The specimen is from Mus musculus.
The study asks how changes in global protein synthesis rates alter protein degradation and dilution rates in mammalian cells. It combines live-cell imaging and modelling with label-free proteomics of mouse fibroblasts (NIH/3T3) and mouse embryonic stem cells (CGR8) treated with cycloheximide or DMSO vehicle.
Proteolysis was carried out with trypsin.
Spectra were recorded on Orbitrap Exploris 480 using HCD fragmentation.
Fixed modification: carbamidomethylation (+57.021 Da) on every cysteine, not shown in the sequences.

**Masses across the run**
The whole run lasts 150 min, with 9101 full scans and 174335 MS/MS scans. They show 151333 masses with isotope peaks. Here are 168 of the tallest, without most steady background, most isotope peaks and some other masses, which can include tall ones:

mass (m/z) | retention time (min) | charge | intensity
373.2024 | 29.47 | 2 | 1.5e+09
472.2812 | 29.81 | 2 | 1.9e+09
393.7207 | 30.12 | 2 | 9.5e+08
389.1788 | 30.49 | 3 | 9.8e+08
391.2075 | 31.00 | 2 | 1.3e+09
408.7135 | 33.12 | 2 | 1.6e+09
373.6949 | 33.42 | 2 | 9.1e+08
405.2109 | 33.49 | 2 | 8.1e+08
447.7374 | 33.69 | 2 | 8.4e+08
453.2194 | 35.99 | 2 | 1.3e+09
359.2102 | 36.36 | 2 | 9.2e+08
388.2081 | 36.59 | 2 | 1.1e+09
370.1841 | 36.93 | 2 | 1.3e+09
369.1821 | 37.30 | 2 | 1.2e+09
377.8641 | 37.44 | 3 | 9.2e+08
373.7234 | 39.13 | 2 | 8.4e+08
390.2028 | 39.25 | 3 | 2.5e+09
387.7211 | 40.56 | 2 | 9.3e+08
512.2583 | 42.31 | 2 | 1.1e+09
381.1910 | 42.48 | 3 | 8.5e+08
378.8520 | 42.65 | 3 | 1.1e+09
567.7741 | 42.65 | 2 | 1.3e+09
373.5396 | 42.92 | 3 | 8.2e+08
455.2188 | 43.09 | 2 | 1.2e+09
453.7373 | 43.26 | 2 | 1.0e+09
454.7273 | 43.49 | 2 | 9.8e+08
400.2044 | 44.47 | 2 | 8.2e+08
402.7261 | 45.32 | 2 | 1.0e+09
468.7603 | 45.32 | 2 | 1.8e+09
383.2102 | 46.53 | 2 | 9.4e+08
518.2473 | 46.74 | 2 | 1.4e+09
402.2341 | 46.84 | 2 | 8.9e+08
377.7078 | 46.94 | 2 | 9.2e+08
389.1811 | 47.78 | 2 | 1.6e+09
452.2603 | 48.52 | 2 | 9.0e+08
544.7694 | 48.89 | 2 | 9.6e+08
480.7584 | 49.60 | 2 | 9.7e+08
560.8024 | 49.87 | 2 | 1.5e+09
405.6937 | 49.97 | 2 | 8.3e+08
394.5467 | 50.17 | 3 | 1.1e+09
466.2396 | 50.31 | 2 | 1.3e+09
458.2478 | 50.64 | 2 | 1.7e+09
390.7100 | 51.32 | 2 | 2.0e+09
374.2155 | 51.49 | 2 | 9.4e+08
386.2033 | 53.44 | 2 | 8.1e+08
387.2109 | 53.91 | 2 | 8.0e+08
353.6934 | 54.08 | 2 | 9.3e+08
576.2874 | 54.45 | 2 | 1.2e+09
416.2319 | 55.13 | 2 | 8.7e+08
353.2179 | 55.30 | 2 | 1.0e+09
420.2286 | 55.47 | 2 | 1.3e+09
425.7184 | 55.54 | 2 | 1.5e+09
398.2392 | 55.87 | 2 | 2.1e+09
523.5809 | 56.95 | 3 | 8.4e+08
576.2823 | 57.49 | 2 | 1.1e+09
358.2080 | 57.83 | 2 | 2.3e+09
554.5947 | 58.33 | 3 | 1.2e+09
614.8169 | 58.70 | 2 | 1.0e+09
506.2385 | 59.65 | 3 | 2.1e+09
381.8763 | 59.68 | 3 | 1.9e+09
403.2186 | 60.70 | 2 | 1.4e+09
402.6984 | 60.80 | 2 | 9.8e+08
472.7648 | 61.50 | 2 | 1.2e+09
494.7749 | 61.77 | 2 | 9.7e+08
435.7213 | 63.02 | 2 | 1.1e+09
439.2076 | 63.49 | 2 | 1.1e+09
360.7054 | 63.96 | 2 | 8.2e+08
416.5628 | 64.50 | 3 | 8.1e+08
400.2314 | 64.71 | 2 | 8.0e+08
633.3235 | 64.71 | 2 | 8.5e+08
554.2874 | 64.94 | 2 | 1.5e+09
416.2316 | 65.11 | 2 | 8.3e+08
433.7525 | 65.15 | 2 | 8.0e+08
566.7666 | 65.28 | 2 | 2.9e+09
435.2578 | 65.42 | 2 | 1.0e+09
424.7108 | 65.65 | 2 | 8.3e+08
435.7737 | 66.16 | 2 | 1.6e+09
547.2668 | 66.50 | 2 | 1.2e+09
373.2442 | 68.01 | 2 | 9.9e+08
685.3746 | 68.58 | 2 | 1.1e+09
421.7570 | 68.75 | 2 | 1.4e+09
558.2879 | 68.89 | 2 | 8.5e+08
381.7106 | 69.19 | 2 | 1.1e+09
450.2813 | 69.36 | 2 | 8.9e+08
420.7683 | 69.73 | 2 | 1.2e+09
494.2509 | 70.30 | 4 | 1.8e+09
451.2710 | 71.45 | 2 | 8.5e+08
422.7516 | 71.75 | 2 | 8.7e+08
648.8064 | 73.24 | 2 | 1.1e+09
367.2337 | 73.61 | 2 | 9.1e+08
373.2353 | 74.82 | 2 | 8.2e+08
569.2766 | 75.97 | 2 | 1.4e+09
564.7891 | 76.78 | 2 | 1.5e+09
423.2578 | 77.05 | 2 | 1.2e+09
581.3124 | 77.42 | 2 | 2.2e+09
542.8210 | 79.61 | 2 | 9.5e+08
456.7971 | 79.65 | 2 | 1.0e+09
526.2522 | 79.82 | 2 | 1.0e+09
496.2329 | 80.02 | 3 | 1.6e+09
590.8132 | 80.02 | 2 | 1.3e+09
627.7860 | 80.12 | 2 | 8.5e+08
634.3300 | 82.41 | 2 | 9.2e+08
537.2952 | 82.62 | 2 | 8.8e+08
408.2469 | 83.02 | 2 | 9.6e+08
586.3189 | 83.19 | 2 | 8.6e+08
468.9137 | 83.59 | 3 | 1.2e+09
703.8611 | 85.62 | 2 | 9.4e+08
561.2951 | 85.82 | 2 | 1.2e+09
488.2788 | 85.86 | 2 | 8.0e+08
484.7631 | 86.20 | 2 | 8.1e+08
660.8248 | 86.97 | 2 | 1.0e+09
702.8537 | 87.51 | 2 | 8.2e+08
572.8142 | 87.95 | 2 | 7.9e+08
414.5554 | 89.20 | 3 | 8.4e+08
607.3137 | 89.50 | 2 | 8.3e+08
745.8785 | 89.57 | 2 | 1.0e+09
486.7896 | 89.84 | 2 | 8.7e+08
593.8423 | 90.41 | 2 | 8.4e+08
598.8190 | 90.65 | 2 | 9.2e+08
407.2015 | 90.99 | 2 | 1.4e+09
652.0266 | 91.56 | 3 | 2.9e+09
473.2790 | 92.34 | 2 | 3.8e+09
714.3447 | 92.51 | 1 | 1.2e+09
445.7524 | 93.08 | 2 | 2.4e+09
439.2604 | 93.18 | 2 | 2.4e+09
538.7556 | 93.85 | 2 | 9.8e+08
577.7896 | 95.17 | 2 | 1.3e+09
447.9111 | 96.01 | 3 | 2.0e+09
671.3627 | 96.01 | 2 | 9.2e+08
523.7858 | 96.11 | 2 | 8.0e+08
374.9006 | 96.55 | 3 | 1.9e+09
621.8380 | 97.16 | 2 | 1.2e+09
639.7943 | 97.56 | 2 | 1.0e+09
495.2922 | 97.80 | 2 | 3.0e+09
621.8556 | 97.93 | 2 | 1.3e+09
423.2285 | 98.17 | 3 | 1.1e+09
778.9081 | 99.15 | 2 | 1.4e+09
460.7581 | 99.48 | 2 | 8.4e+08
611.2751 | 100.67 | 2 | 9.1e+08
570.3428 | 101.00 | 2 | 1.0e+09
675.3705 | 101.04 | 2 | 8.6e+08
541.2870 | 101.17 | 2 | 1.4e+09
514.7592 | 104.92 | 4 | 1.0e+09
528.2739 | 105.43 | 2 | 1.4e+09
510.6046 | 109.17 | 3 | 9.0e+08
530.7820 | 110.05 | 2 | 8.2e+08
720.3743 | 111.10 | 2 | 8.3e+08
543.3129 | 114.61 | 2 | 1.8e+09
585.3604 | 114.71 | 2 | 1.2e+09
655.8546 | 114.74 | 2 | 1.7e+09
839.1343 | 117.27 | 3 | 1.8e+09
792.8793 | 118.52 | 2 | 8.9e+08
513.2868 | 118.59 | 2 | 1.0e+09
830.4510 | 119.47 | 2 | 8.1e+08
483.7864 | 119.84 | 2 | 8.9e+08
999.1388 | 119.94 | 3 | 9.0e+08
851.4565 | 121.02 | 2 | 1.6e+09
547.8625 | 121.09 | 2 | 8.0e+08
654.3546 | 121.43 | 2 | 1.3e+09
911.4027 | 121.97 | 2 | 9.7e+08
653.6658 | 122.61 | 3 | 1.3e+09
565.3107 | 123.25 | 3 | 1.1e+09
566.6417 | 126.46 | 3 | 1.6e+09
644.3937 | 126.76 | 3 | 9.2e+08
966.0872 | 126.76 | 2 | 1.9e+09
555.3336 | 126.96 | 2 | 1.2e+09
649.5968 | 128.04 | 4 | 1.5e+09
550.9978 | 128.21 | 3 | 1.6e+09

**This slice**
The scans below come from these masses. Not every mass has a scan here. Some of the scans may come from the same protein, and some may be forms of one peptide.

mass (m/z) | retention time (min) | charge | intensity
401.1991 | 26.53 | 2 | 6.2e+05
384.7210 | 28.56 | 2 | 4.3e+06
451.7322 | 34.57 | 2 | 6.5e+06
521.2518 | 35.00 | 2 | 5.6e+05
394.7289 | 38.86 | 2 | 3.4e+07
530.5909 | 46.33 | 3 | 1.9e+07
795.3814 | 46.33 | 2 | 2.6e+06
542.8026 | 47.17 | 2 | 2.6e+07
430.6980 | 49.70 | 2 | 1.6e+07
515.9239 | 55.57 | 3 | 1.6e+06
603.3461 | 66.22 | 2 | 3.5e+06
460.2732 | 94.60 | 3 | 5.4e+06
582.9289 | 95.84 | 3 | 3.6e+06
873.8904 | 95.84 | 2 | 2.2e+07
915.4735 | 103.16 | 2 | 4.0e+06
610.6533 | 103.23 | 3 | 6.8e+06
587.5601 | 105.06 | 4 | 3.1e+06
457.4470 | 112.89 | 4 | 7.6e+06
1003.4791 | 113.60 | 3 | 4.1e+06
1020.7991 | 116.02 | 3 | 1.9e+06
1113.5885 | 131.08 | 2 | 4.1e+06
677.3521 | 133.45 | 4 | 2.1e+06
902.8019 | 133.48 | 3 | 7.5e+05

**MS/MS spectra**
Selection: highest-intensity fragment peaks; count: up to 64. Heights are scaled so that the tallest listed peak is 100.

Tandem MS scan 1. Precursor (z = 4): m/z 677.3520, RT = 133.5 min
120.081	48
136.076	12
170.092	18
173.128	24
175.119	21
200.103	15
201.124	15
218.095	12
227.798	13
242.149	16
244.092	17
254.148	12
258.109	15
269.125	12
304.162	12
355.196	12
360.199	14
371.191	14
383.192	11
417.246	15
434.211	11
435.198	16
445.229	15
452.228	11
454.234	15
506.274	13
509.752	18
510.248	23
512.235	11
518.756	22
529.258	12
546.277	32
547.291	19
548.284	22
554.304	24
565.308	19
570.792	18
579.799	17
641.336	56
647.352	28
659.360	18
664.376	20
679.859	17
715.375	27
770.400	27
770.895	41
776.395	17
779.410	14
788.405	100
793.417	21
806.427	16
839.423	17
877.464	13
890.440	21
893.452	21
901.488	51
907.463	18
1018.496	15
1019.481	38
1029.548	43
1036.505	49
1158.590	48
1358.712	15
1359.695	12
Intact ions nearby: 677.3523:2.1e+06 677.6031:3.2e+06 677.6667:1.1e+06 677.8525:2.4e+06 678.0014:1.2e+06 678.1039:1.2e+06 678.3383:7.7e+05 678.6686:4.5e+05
Peak identities:
* 120.081 = imm. F
* 173.128 = internal SI-28
* 175.119 = y1
* 200.103 = internal QA
* 201.124 = internal SI
* 242.149 = internal IQ
* 244.092 = internal EN
* 258.109 = internal EQ
* 304.162 = y2
* 371.191 = internal EIQ
* 417.246 = y3
* 434.211 = b4-18
* 435.198 = b4-17
* 445.229 = b8-18^2+
* 452.228 = b4
* 454.234 = b8^2+
* 506.274 = y8-18^2+
* 509.752 = b9-18^2+
* 510.248 = b9-17^2+
* 518.756 = b9^2+
* 548.284 = b5-17
* 554.304 = y4
* 565.308 = b5
* 570.792 = y9-18^2+
* 579.799 = y9^2+
* 641.336 = y5
* 647.352 = b6-17
* 664.376 = b6
* 679.859 = y11^2+
* 715.375 = y12^2+
* 770.400 = y6-18
* 770.895 = y13-17^2+
* 776.395 = b7-17
* 779.410 = y13^2+
* 788.405 = y6
* 793.417 = b7
* 839.423 = b15^2+
* 890.440 = b8-17
* 901.488 = y7
* 907.463 = b8
* 1018.496 = b9-18
* 1019.481 = b9-17
* 1029.548 = y8
* 1036.505 = b9
* 1158.590 = y9
* 1358.712 = y11
Possible peptides:
* QSVHLVENEIQASIEQIFSHLER (0.99)
Source protein: Golgi SNAP receptor complex member 2 (Gosr2, O35166)

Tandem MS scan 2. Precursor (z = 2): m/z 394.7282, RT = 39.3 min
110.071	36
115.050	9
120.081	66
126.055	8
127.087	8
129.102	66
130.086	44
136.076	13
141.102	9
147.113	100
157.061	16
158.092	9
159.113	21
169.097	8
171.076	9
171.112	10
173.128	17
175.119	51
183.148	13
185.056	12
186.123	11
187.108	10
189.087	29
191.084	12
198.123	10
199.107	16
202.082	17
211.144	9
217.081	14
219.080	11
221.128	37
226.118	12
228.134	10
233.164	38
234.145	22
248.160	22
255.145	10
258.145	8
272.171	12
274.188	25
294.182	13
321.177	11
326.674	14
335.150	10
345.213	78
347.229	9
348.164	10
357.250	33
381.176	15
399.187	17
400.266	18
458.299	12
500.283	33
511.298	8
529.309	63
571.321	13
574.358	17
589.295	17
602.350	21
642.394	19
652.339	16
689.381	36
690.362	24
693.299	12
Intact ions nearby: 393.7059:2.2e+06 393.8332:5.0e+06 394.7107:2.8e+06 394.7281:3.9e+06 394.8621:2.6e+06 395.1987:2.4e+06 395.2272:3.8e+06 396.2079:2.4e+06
Peak identities:
* 129.102 = y1-18
* 130.086 = y1-17
* 147.113 = y1
* 159.113 = a2
* 169.097 = b2-18
* 187.108 = b2
* 357.250 = y3
* 458.299 = y4
* 602.350 = y6
* 689.381 = y7
Possible peptides:
* VSSGTPIK (0.99)
Source protein: Gamma-adducin (Add3, Q9QYB5)

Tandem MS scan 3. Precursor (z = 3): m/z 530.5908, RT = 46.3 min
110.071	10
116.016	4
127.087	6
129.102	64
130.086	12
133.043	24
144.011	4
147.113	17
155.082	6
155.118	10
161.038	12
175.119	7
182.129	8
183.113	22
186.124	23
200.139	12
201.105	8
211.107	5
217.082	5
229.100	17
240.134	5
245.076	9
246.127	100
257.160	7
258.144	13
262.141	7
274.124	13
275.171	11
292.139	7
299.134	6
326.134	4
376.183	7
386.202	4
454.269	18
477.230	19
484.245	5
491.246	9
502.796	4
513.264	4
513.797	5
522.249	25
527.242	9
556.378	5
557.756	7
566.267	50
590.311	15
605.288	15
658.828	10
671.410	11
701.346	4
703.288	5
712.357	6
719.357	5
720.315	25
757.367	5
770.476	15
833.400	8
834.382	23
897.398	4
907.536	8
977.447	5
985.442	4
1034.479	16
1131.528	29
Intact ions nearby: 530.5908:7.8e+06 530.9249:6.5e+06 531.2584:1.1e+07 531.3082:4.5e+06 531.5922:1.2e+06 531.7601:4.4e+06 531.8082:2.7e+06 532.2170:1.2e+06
Peak identities:
* 127.087 = internal PG-28
* 129.102 = y1-18
* 130.086 = y1-17
* 133.043 = a1
* 147.113 = y1
* 155.082 = internal PG
* 186.124 = internal GK
* 217.082 = internal SE
* 246.127 = y4^2+
* 257.160 = y2-18
* 258.144 = y2-17
* 274.124 = b2
* 275.171 = y2
* 299.134 = internal PGGS
* 386.202 = y3-18
* 491.246 = y4
* 527.242 = internal PGGSLD
* 557.756 = y11-17^2+
* 566.267 = y11^2+
* 605.288 = y5
* 658.828 = y13^2+
* 703.288 = y6-17
* 720.315 = y6
* 757.367 = b8
* 833.400 = y7
* 977.447 = y9
* 1034.479 = y10
* 1131.528 = y11
Possible peptides:
* CIGKPGGSLDNSEQK (0.99)
Source protein: Mitochondrial import inner membrane translocase subunit Tim13 (Timm13, P62075)

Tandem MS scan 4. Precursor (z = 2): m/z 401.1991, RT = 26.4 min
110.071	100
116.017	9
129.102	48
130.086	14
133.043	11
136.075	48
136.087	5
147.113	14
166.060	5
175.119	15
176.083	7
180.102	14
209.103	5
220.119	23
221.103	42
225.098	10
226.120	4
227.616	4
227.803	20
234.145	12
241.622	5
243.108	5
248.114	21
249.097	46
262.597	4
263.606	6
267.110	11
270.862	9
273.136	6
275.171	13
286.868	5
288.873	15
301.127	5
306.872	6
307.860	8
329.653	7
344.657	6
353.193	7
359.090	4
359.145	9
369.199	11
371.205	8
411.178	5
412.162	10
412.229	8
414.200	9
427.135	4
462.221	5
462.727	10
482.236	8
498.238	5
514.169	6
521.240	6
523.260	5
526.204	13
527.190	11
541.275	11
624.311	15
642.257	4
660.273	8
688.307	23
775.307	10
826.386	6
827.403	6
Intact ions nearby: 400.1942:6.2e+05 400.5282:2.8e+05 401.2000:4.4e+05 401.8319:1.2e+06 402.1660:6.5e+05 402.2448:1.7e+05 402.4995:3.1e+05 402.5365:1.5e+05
Peak identities:
* 110.071 = imm. H
* 129.102 = y1-18
* 130.086 = y1-17
* 147.113 = y1
* 275.171 = y3
* 344.657 = y6^2+
* 369.199 = parent-64^2+
* 412.229 = y4
* 523.260 = y5-18
* 541.275 = y5
* 624.311 = y6-64
* 688.307 = y6
Possible peptides:
* IM(ox)EHAGK (0.99)
Source protein: U5 small nuclear ribonucleoprotein 200 kDa helicase (Snrnp200, Q6P4T2)

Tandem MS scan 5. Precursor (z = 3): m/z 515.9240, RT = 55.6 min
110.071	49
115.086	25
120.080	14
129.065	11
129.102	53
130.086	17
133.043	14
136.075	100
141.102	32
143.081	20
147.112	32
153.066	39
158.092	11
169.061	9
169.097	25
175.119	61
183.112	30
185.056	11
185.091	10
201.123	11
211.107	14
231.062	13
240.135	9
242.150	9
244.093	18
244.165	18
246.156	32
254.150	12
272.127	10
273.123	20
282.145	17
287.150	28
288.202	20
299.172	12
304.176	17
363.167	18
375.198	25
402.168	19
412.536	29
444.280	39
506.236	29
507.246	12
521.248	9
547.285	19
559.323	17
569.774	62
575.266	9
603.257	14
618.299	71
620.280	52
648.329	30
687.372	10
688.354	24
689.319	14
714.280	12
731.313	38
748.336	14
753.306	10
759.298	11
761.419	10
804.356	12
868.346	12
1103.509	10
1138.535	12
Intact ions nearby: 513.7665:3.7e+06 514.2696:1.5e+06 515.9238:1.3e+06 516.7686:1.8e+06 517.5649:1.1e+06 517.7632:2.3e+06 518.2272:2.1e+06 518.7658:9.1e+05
Peak identities:
* 110.071 = imm. H
* 115.086 = a2
* 133.043 = imm. C(cam)
* 143.081 = b2
* 158.092 = y1-17
* 175.119 = y1
* 240.135 = b3
* 288.202 = y2
* 521.248 = y9^2+
* 559.323 = y5
* 569.774 = y10^2+
* 618.299 = y11^2+
* 687.372 = y6
* 1138.535 = y10
Possible peptides:
* AAPAPPGCHQN(deam)GVIR (0.90)
Source protein: Unconventional myosin-Ie (Myo1e, E9Q634)

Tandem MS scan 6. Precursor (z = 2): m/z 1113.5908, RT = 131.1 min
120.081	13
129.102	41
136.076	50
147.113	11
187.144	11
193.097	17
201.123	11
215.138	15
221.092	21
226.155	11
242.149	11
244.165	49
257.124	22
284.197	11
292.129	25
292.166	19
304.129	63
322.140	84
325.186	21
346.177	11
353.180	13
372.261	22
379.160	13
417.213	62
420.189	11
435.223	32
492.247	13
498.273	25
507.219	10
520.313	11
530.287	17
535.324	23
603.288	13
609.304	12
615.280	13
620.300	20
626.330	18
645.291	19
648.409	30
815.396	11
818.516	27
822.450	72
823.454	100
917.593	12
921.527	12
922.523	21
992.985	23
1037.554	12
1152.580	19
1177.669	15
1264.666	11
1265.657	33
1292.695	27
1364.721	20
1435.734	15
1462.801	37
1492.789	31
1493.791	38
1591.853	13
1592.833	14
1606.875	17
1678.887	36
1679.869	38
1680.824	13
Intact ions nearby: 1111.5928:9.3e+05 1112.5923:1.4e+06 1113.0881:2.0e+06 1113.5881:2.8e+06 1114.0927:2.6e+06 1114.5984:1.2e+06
Peak identities:
* 129.102 = y1-18
* 136.076 = imm. Y
* 147.113 = y1
* 187.144 = internal TL-28
* 193.097 = a2
* 215.138 = internal TL
* 221.092 = b2
* 226.155 = y2-18
* 244.165 = y2
* 284.197 = internal GII
* 292.166 = internal YK
* 304.129 = b3-18
* 322.140 = b3
* 372.261 = y3
* 417.213 = b4-18
* 435.223 = b4
* 535.324 = y4
* 648.409 = y5
* 818.516 = y7
* 917.593 = y8
* 1177.669 = y10
* 1292.695 = y11
* 1462.801 = y13
* 1591.853 = y14
* 1678.887 = y15
Possible peptides:
* GYTLLSEGIDEMVGIIYKPK (0.99)
Source protein: U5 small nuclear ribonucleoprotein 200 kDa helicase (Snrnp200, Q6P4T2)
Likely co-fragmented peptide: ISYQQLGAVLDDVPVQGFFK/2 at m/z 1112.59, with b2 201.123, b4 492.247, y4 498.273, b5 620.300, y5 626.330, y7 822.450, y8 921.527, y11 1264.666

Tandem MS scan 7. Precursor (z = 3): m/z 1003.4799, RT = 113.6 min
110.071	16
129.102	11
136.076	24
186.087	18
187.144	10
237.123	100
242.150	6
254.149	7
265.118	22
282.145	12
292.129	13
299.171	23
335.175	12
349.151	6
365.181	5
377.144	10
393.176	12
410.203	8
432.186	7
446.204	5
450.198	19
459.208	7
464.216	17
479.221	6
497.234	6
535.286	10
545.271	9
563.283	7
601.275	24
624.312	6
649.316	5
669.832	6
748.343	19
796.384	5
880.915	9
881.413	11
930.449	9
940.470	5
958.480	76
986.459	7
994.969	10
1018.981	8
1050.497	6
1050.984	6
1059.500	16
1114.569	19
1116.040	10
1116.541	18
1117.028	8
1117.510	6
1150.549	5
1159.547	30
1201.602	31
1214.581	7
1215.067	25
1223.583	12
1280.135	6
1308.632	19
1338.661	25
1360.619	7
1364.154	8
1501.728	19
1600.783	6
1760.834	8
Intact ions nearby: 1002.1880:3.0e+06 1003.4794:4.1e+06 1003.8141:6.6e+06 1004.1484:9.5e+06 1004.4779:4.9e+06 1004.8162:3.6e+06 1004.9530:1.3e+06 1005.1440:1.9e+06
Peak identities:
* 110.071 = imm. H
* 129.102 = y1-18
* 136.076 = imm. Y
* 186.087 = internal QG
* 237.123 = a2
* 242.150 = internal LQ
* 254.149 = internal GVP
* 265.118 = b2
* 292.129 = internal YQ
* 299.171 = internal QGL
* 335.175 = y3
* 349.151 = internal YQG
* 365.181 = a3
* 393.176 = b3
* 432.186 = b4-18
* 446.204 = y4-18
* 450.198 = b4
* 459.208 = internal SLEE
* 464.216 = y4
* 535.286 = a5
* 545.271 = b5-18
* 563.283 = b5
* 601.275 = y5
* 624.312 = internal PIFHE
* 669.832 = y12^2+
* 748.343 = y6
* 880.915 = y15^2+
* 881.413 = y15^2+ iso1
* 930.449 = y16^2+
* 940.470 = y8-18
* 958.480 = y8
* 986.459 = y17-17^2+
* 994.969 = y17^2+
* 1050.497 = y18-18^2+
* 1050.984 = y18-17^2+
* 1059.500 = y18^2+
* 1114.569 = y10
* 1116.040 = y19^2+
* 1116.541 = y19^2+ iso1
* 1150.549 = y20-18^2+
* 1159.547 = y20^2+
* 1201.602 = y11
* 1214.581 = y21-18^2+
* 1215.067 = y21-17^2+
* 1223.583 = y21^2+
* 1308.632 = y23^2+
* 1338.661 = y12
* 1364.154 = y24-17^2+
* 1501.728 = y13
* 1600.783 = y14
* 1760.834 = y15
Possible peptides:
* TYQGLQSLEEVCVYHSGVPIFHEGMK (0.99)
Source protein: Cysteine and histidine-rich domain-containing protein 1 (Chordc1, Q9D1P4)

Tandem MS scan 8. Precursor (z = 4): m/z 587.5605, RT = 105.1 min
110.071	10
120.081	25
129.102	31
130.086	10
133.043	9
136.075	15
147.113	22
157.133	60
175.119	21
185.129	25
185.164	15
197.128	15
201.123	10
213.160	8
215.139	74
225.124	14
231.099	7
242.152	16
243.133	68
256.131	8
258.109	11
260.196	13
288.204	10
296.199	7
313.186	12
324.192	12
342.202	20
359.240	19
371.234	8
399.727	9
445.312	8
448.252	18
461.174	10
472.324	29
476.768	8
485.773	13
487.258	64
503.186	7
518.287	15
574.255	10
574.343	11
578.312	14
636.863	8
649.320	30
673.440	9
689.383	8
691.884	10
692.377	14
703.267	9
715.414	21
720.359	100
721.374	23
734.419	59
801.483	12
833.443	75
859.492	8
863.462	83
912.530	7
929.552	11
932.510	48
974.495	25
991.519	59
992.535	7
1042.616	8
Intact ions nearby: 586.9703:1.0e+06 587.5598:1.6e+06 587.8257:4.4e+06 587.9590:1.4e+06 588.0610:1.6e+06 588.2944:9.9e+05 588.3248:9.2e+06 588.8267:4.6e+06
Peak identities:
* 129.102 = y1-18
* 130.086 = y1-17
* 133.043 = imm. C(cam)
* 147.113 = y1
* 445.312 = y4
* 636.863 = y11^2+
* 691.884 = y12-18^2+
* 692.377 = y12-17^2+
* 703.267 = b6-18
* 801.483 = y7
* 912.530 = y8-17
* 929.552 = y8
* 1042.616 = y9
Possible peptides:
* EKDTSCLLQTELQQVEGLKK (0.90)
Source protein: RUN and FYVE domain-containing protein 1 (Rufy1, Q8BIJ7)
Likely co-fragmented peptide: ALQEFDLALR/2 at m/z 588.33, with y1 175.119, b2 185.129, y2 288.204, b3 313.186, y3 359.240, y4 472.324, y6 734.419, y7 863.462, y8 991.519

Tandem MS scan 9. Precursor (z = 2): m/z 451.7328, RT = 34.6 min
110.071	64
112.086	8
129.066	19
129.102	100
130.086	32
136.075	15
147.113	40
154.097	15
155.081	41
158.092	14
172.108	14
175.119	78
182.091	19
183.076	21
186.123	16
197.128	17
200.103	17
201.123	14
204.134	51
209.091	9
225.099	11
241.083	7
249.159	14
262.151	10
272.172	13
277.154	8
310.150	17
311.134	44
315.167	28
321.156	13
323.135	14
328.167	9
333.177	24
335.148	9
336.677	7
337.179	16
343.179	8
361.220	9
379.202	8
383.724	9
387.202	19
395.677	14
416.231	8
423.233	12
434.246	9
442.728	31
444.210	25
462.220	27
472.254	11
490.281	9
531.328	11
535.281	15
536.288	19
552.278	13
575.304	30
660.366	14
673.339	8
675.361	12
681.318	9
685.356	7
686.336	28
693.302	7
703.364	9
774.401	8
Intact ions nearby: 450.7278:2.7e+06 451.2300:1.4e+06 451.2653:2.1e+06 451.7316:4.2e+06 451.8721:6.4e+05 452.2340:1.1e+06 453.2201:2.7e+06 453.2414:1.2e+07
Peak identities:
* 129.102 = y1-18
* 130.086 = y1-17
* 147.113 = y1
* 172.108 = a2
* 182.091 = b2-18
* 183.076 = b2-17
* 186.123 = y2-18
* 200.103 = b2
* 204.134 = y2
* 310.150 = b3-18
* 311.134 = b3-17
* 315.167 = y3-18
* 333.177 = y3
* 343.179 = y6-18^2+
* 423.233 = b4-18
* 442.728 = parent-18^2+
* 444.210 = y4-18
* 462.220 = y4
* 552.278 = b5-18
* 575.304 = y5
* 681.318 = b6-18
* 685.356 = y6-18
* 686.336 = y6-17
* 703.364 = y6
* 774.401 = y7
Possible peptides:
* QAQLEEGK (0.99)
Source protein: Pre-mRNA-splicing factor ISY1 homolog (Isy1, Q69ZQ2)

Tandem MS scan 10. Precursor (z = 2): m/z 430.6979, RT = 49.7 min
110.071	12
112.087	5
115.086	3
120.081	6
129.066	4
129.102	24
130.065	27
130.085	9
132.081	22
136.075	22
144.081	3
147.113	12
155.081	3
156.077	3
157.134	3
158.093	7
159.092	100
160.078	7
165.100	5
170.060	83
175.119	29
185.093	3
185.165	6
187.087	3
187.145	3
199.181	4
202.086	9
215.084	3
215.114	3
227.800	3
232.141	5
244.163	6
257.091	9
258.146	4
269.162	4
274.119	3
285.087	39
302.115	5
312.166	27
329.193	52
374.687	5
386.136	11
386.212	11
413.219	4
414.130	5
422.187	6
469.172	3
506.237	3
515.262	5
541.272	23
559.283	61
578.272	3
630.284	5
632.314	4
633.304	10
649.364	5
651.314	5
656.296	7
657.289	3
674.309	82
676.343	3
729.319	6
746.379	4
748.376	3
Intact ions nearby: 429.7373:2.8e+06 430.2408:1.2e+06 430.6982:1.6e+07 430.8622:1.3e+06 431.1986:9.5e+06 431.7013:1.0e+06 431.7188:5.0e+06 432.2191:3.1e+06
Peak identities:
* 112.087 = imm. R-17
* 155.081 = internal PG
* 158.093 = y1-17
* 159.092 = imm. W
* 175.119 = y1
* 215.114 = y2-17
* 232.141 = y2
* 274.119 = a2
* 302.115 = b2
* 312.166 = y3-17
* 329.193 = y3
* 422.187 = parent-17^2+
* 541.272 = y5-18
* 559.283 = y5
* 656.296 = y6-18
* 657.289 = y6-17
* 674.309 = y6
Possible peptides:
* WDETPGR (0.99)
Source protein: Splicing factor 3B subunit 1 (Sf3b1, Q99NB9)

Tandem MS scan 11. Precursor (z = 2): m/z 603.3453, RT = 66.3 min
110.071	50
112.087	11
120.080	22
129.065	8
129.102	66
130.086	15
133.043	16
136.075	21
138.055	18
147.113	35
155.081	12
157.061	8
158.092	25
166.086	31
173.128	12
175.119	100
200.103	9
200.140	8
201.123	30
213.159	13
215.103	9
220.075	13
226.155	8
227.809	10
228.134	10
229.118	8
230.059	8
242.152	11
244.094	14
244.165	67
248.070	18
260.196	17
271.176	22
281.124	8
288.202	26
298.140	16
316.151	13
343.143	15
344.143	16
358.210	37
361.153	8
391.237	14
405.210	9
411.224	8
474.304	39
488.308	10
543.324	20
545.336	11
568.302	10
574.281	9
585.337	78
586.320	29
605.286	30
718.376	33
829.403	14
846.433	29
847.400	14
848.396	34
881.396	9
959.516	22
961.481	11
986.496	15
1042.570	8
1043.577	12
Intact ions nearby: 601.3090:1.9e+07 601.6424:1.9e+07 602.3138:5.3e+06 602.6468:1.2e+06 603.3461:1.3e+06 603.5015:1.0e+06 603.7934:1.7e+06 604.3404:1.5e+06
Peak identities: nothing assigned
Possible peptides: none found

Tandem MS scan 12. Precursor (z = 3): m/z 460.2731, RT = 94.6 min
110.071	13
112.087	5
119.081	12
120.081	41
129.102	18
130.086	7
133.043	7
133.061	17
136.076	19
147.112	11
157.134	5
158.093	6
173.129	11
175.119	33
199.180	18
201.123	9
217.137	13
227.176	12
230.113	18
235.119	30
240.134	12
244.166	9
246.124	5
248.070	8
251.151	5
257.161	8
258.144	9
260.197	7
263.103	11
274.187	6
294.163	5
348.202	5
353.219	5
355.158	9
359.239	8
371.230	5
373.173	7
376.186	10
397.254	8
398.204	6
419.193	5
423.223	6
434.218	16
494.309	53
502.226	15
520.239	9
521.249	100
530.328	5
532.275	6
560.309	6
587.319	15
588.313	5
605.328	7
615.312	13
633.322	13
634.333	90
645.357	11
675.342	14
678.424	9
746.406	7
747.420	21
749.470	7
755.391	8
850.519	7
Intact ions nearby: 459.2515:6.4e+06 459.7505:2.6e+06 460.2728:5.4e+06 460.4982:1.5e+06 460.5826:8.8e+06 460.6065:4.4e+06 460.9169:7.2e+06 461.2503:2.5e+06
Peak identities:
* 110.071 = imm. H
* 129.102 = y1-18
* 130.086 = y1-17
* 147.112 = y1
* 230.113 = b2
* 260.197 = y2
* 397.254 = y3
* 398.204 = b4-18
* 494.309 = y4
* 560.309 = b11^2+
* 678.424 = y6
* 749.470 = y7
* 755.391 = b8-17
* 850.519 = y8
Possible peptides:
* TQVSITAAIPHLK (0.99)
Source protein: Cyclin-dependent kinase 12 (Cdk12, Q14AX6)
Likely co-fragmented peptide: EKDFIILSCVR/3 at m/z 460.58, with y1 175.119, b2 258.144, y2 274.187, b3 373.173, y3 434.218, b4 520.239, y4 521.249, b5 633.322, y5 634.333, b6 746.406, y6 747.420

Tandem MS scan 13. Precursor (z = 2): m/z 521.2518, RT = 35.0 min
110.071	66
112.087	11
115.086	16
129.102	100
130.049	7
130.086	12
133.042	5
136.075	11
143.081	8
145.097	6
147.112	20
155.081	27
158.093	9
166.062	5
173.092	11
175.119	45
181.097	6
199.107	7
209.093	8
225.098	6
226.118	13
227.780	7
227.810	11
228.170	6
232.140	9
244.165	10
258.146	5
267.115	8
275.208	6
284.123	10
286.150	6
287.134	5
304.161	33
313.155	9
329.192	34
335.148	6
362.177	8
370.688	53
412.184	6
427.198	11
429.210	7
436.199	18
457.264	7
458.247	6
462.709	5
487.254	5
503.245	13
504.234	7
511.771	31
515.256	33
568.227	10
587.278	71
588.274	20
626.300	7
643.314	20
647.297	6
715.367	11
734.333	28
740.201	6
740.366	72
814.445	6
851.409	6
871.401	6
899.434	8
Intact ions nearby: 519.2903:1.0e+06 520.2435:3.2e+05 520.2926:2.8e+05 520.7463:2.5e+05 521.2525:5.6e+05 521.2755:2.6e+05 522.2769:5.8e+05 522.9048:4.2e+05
Peak identities:
* 112.087 = imm. R-17
* 145.097 = a2
* 155.081 = b2-18
* 158.093 = y1-17
* 173.092 = b2
* 175.119 = y1
* 232.140 = y2
* 284.123 = b3-18
* 313.155 = y6-18^2+
* 329.192 = y3
* 362.177 = y7-17^2+
* 370.688 = y7^2+
* 412.184 = internal EPQG
* 515.256 = y5
* 643.314 = y6
* 740.366 = y7
Possible peptides:
* ATEPQGEPGR (0.99)
Source protein: Rab11 family-interacting protein 5 (Rab11fip5, Q6ZQ33)

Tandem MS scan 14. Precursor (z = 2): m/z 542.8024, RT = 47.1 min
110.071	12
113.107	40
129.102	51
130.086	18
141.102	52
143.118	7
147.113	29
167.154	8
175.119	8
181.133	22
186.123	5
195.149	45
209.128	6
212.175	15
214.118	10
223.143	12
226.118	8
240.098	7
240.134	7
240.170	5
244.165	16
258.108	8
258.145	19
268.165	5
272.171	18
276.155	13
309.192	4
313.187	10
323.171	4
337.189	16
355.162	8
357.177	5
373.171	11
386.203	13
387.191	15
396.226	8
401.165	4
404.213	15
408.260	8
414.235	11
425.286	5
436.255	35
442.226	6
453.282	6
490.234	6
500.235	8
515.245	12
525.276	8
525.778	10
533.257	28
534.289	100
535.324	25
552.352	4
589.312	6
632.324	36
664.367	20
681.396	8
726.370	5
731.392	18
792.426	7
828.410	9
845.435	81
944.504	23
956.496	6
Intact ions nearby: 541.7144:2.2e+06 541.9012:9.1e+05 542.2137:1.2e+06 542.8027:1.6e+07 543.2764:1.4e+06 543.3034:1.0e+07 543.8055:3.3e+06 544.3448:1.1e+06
Peak identities:
* 129.102 = y1-18
* 130.086 = y1-17
* 147.113 = y1
* 258.145 = y2-17
* 268.165 = b5-17^2+
* 386.203 = y3-18
* 387.191 = y3-17
* 404.213 = y3
* 515.245 = y4-18
* 533.257 = y4
* 534.289 = parent-17^2+
* 535.324 = b5-17
* 552.352 = b5
* 664.367 = b6-17
* 681.396 = b6
* 792.426 = b7-18
* 956.496 = y8
Possible peptides:
* KVQVPEEQK (0.65)
* KVQPVEEQK (0.25)
The peaks leave doubt about the order of one residue pair.
Source protein: D site-binding protein (Dbp, Q60925), if the peptide is right

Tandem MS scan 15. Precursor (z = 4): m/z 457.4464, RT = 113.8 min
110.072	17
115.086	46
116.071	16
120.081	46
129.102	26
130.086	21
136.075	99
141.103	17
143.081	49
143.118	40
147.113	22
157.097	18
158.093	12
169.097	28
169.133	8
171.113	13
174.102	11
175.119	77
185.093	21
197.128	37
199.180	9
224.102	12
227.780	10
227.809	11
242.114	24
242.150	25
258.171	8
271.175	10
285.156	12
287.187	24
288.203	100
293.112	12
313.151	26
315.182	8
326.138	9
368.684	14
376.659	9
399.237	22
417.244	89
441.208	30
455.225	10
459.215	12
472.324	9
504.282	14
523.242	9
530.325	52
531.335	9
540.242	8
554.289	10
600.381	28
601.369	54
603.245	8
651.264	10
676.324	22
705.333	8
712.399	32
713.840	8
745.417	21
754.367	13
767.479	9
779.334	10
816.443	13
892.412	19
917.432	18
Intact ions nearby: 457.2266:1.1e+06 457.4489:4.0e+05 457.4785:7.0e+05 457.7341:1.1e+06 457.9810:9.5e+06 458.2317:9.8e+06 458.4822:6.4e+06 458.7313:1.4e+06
Peak identities: nothing assigned
Possible peptides: unidentified

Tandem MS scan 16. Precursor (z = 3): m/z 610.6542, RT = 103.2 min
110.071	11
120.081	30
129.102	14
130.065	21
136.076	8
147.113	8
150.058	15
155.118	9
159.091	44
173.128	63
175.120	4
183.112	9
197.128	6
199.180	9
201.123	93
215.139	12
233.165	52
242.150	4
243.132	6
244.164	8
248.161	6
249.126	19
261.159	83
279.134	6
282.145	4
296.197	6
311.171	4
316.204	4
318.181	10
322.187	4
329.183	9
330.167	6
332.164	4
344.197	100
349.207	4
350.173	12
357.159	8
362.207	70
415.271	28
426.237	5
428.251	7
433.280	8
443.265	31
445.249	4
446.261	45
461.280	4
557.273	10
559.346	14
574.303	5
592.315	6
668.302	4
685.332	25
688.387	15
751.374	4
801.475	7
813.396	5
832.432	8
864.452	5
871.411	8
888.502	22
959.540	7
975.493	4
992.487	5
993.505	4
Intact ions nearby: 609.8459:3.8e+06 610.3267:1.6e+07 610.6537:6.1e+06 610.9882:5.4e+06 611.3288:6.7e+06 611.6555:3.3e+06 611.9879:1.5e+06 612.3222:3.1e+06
Peak identities:
* 129.102 = y1-18
* 147.113 = y1
* 159.091 = imm. W
* 183.112 = b2-17
* 248.161 = y2
* 311.171 = b3-18
* 329.183 = b3
* 330.167 = internal SLE
* 349.207 = y3
* 357.159 = internal PMQ
* 426.237 = b4
* 428.251 = y4-18
* 446.261 = y4
* 557.273 = b5
* 559.346 = y5
* 668.302 = b6-17
* 685.332 = b6
* 688.387 = y6
* 801.475 = y7
* 871.411 = b7
* 888.502 = y8
* 959.540 = y9
Possible peptides:
* KAEPMQWASLELPTTK (0.99)
Source protein: Cysteine and histidine-rich domain-containing protein 1 (Chordc1, Q9D1P4)

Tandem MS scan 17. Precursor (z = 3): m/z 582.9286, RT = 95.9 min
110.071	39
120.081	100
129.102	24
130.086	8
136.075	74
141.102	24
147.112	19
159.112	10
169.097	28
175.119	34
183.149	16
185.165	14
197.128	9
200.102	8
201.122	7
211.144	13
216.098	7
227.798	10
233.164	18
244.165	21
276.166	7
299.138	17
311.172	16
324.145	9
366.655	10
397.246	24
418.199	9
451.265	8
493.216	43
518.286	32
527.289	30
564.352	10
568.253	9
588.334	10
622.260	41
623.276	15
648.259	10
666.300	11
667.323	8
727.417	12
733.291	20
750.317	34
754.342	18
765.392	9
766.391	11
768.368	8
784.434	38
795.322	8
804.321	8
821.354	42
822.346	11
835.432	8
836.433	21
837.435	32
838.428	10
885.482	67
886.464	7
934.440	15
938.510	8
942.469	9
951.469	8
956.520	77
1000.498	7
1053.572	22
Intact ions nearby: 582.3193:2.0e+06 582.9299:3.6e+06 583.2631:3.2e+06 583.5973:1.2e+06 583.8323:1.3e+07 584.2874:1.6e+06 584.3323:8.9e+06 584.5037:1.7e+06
Peak identities:
* 120.081 = imm. F
* 175.119 = y1
* 276.166 = y2
* 366.655 = y6-18^2+
* 493.216 = y4
* 622.260 = y5
* 648.259 = b6-18
* 733.291 = y6-17
* 750.317 = y6
* 795.322 = b7-18
* 804.321 = y7-17
* 821.354 = y7
* 934.440 = y8
Possible peptides:
* TSDFNTFLAQEGCTR (0.99)
Source protein: Cysteine and histidine-rich domain-containing protein 1 (Chordc1, Q9D1P4)
Likely co-fragmented peptide: LPATGYLIYR/2 at m/z 583.83, with b2 211.144, y3 451.265, y4 564.352, y5 727.417, y6 784.434, y7 885.482, y8 956.520, y9 1053.572

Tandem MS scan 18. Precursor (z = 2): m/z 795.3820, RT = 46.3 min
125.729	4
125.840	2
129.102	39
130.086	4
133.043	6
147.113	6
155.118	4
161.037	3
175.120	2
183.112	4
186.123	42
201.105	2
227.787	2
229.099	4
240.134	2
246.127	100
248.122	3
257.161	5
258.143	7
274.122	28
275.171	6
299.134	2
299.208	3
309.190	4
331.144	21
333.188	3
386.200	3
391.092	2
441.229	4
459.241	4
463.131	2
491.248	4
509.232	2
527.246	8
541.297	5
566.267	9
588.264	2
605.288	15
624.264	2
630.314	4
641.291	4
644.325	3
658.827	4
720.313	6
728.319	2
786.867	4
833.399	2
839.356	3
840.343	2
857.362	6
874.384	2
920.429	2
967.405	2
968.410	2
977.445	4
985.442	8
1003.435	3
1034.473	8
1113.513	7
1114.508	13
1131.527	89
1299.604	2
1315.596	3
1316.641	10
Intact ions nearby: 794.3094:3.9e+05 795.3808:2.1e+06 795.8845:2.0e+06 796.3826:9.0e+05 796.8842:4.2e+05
Same neutral mass as scan 3, at another charge and at about the same time. The peaks in common include scan 3's y5, y6, y7, y9, y10, y11, y11^2+ and y13^2+.
Peak identities:
* 129.102 = y1-18
* 130.086 = y1-17
* 133.043 = a1
* 147.113 = y1
* 186.123 = internal GK
* 246.127 = a2
* 257.161 = y2-18
* 258.143 = y2-17
* 274.122 = b2
* 275.171 = y2
* 299.134 = internal PGGS
* 299.208 = internal IGK
* 331.144 = b3
* 386.200 = y3-18
* 441.229 = b4-18
* 459.241 = b4
* 491.248 = y4
* 509.232 = y10-17^2+
* 527.246 = internal PGGSLD
* 566.267 = y11^2+
* 588.264 = y5-17
* 605.288 = y5
* 630.314 = y12^2+
* 658.827 = y13^2+
* 720.313 = y6
* 786.867 = parent-17^2+
* 833.399 = y7
* 920.429 = y8
* 977.445 = y9
* 1034.473 = y10
* 1113.513 = y11-18
* 1114.508 = y11-17
* 1131.527 = y11
* 1315.596 = b13
* 1316.641 = y13
Possible peptides:
* CIGKPGGSLDNSEQK (0.99)
Source protein: Mitochondrial import inner membrane translocase subunit Tim13 (Timm13, P62075)

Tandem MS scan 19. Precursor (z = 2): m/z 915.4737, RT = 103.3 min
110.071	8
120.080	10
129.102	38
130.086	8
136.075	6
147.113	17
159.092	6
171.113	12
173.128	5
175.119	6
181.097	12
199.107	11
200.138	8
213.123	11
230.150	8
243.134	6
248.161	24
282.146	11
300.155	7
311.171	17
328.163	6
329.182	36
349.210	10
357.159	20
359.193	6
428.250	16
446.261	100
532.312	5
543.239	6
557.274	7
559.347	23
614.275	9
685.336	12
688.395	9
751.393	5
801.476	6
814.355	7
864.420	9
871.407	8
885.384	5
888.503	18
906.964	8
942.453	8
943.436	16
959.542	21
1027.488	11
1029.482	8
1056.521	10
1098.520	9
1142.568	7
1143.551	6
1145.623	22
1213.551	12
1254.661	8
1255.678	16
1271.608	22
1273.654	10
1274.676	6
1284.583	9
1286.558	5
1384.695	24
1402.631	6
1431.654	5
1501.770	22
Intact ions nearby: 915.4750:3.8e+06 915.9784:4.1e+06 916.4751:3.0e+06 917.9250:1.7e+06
The same neutral mass as scan 16, in a different charge state and at about the same time. The peaks in common include scan 16's y2, y3, y4, y5, y6, y7, y8 and y9.
Peak identities:
* 129.102 = y1-18
* 130.086 = y1-17
* 147.113 = y1
* 159.092 = imm. W
* 171.113 = internal PT-28
* 181.097 = internal PT-18
* 199.107 = internal PT
* 200.138 = b2
* 230.150 = y2-18
* 243.134 = internal LE
* 248.161 = y2
* 282.146 = internal PTT-18
* 300.155 = internal PTT
* 311.171 = b3-18
* 329.182 = b3
* 349.210 = y3
* 357.159 = internal PMQ
* 428.250 = y4-18
* 446.261 = y4
* 543.239 = internal PMQW
* 557.274 = b5
* 559.347 = y5
* 614.275 = internal PMQWA
* 685.336 = b6
* 688.395 = y6
* 751.393 = y13^2+
* 801.476 = y7
* 871.407 = b7
* 888.503 = y8
* 906.964 = parent-17^2+
* 942.453 = b8
* 959.542 = y9
* 1029.482 = b9
* 1142.568 = b10
* 1145.623 = y10
* 1255.678 = y11-18
* 1271.608 = b11
* 1384.695 = b12
* 1501.770 = y13
Possible peptides:
* KAEPMQWASLELPTTK (0.99)
Source protein: Cysteine and histidine-rich domain-containing protein 1 (Chordc1, Q9D1P4)
Likely co-fragmented peptide: ISPTFADAYSNMGNTLK/2 at m/z 915.44, with y5 532.312, y8 864.420, y9 1027.488, y10 1098.520, y11 1213.551, y12 1284.583, y13 1431.654

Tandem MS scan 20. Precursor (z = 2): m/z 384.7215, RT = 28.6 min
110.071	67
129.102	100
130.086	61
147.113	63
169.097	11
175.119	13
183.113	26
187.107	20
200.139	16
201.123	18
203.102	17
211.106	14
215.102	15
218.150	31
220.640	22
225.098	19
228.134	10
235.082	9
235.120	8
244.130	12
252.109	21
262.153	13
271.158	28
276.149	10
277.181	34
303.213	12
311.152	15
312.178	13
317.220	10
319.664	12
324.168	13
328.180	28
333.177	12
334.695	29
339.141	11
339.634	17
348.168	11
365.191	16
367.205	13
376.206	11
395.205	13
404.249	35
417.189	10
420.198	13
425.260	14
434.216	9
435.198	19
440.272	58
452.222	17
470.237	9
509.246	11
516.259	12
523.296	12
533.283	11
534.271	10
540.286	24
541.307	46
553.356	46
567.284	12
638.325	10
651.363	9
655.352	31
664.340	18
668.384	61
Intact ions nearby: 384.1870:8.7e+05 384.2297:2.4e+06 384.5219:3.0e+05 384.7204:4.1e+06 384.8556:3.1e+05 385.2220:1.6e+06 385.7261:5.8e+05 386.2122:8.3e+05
Peak identities:
* 110.071 = imm. H
* 129.102 = y1-18
* 130.086 = y1-17
* 147.113 = y1
* 169.097 = internal SV-18
* 187.107 = internal SV
* 200.139 = a2
* 201.123 = y2-17
* 211.106 = b2-17
* 218.150 = y2
* 225.098 = internal HS
* 228.134 = b2
* 252.109 = internal NH
* 262.153 = y5-18^2+
* 271.158 = y5^2+
* 276.149 = b5^2+
* 317.220 = y3
* 319.664 = y6-17^2+
* 324.168 = internal HSV
* 328.180 = y6^2+
* 339.141 = internal NHS
* 348.168 = b3-17
* 365.191 = b3
* 376.206 = parent-17^2+
* 395.205 = internal HSVA
* 404.249 = y4
* 434.216 = b4-18
* 435.198 = b4-17
* 452.222 = b4
* 523.296 = y5-18
* 533.283 = b5-18
* 534.271 = b5-17
* 541.307 = y5
* 638.325 = y6-17
* 655.352 = y6
Possible peptides:
* LNHSVAK (0.99)
Source protein: SNARE-associated protein Snapin (Snapin, Q9Z266)

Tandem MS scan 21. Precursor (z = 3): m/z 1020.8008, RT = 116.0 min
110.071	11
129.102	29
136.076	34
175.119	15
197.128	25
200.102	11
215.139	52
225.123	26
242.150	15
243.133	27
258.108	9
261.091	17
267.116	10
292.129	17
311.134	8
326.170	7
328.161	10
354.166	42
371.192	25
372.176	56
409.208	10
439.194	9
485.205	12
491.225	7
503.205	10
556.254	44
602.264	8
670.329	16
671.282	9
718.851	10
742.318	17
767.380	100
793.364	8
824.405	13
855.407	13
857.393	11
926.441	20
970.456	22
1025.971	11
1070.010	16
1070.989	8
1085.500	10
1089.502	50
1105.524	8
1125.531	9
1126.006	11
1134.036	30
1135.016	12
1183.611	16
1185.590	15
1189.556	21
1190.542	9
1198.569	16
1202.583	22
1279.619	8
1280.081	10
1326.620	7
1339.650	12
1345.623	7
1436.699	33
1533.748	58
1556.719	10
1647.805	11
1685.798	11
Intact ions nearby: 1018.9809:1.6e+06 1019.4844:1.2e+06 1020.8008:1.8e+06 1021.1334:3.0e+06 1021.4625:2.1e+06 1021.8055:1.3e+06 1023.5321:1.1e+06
Peak identities:
* 110.071 = imm. H
* 136.076 = imm. Y
* 175.119 = y1
* 200.102 = internal AQ
* 215.139 = a2
* 225.123 = b2-18
* 243.133 = b2
* 261.091 = internal EM
* 292.129 = internal YQ
* 328.161 = internal QGAA
* 354.166 = b3-18
* 371.192 = internal ALAD
* 372.176 = b3
* 485.205 = b4-18
* 556.254 = y4
* 670.329 = y11^2+
* 671.282 = y5
* 718.851 = y12^2+
* 742.318 = y6
* 767.380 = y13^2+
* 824.405 = y14^2+
* 855.407 = y7
* 926.441 = y8
* 970.456 = y16^2+
* 1025.971 = y17-17^2+
* 1070.010 = y18^2+
* 1089.502 = y9
* 1105.524 = y19^2+
* 1125.531 = y20-17^2+
* 1134.036 = y20^2+
* 1189.556 = y21-17^2+
* 1202.583 = y10
* 1339.650 = y11
* 1436.699 = y12
* 1533.748 = y13
* 1647.805 = y14
Possible peptides:
* E(me)VEMYQGAAQYENPPHIYALADSMYR (0.85)
* another sequence or form (0.15)
Source protein: Unconventional myosin-Ie (Myo1e, E9Q634)

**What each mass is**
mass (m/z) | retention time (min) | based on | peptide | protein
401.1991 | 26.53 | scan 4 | IM(ox)EHAGK | Snrnp200
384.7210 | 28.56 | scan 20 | LNHSVAK | Snapin
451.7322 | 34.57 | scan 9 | QAQLEEGK | Isy1
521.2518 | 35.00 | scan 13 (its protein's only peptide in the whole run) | ATEPQGEPGR | Rab11fip5 (rests on one peptide)
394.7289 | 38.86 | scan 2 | VSSGTPIK | Add3
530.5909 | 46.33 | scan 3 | CIGKPGGSLDNSEQK | Timm13
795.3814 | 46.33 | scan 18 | CIGKPGGSLDNSEQK | Timm13
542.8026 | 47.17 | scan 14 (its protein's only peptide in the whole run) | KVQVPEEQK (uncertain) | Dbp, if the peptide is right (rests on one peptide)
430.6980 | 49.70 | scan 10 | WDETPGR | Sf3b1
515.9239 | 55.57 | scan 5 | AAPAPPGCHQN(deam)GVIR | Myo1e
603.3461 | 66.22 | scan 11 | no label | -
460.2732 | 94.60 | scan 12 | TQVSITAAIPHLK | Cdk12
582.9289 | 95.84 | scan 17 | TSDFNTFLAQEGCTR | Chordc1
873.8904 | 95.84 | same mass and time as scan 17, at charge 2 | TSDFNTFLAQEGCTR | Chordc1
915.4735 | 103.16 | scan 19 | KAEPMQWASLELPTTK | Chordc1
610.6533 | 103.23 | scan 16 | KAEPMQWASLELPTTK | Chordc1
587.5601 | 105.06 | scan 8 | EKDTSCLLQTELQQVEGLKK | Rufy1
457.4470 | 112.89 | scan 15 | no label | -
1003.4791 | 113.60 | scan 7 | TYQGLQSLEEVCVYHSGVPIFHEGMK | Chordc1
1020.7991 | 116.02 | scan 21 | E(me)VEMYQGAAQYENPPHIYALADSMYR | Myo1e
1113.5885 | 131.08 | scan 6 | GYTLLSEGIDEMVGIIYKPK | Snrnp200
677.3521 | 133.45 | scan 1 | QSVHLVENEIQASIEQIFSHLER | Gosr2
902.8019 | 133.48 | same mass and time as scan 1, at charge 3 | QSVHLVENEIQASIEQIFSHLER | Gosr2

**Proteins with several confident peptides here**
- Scans 4 and 6: 2 peptides of U5 small nuclear ribonucleoprotein 200 kDa helicase (Snrnp200, Q6P4T2). These scans cover residues 86-105 and 712-718 of its 2136 residues.
- Scans 5 and 21: 2 peptides of Unconventional myosin-Ie (Myo1e, E9Q634). These scans cover residues 72-97 and 953-967 of its 1107 residues.
- Scans 7, 16, 17 and 19: 3 peptides of Cysteine and histidine-rich domain-containing protein 1 (Chordc1, Q9D1P4). These scans cover residues 165-190, 199-213 and 306-321 of its 331 residues.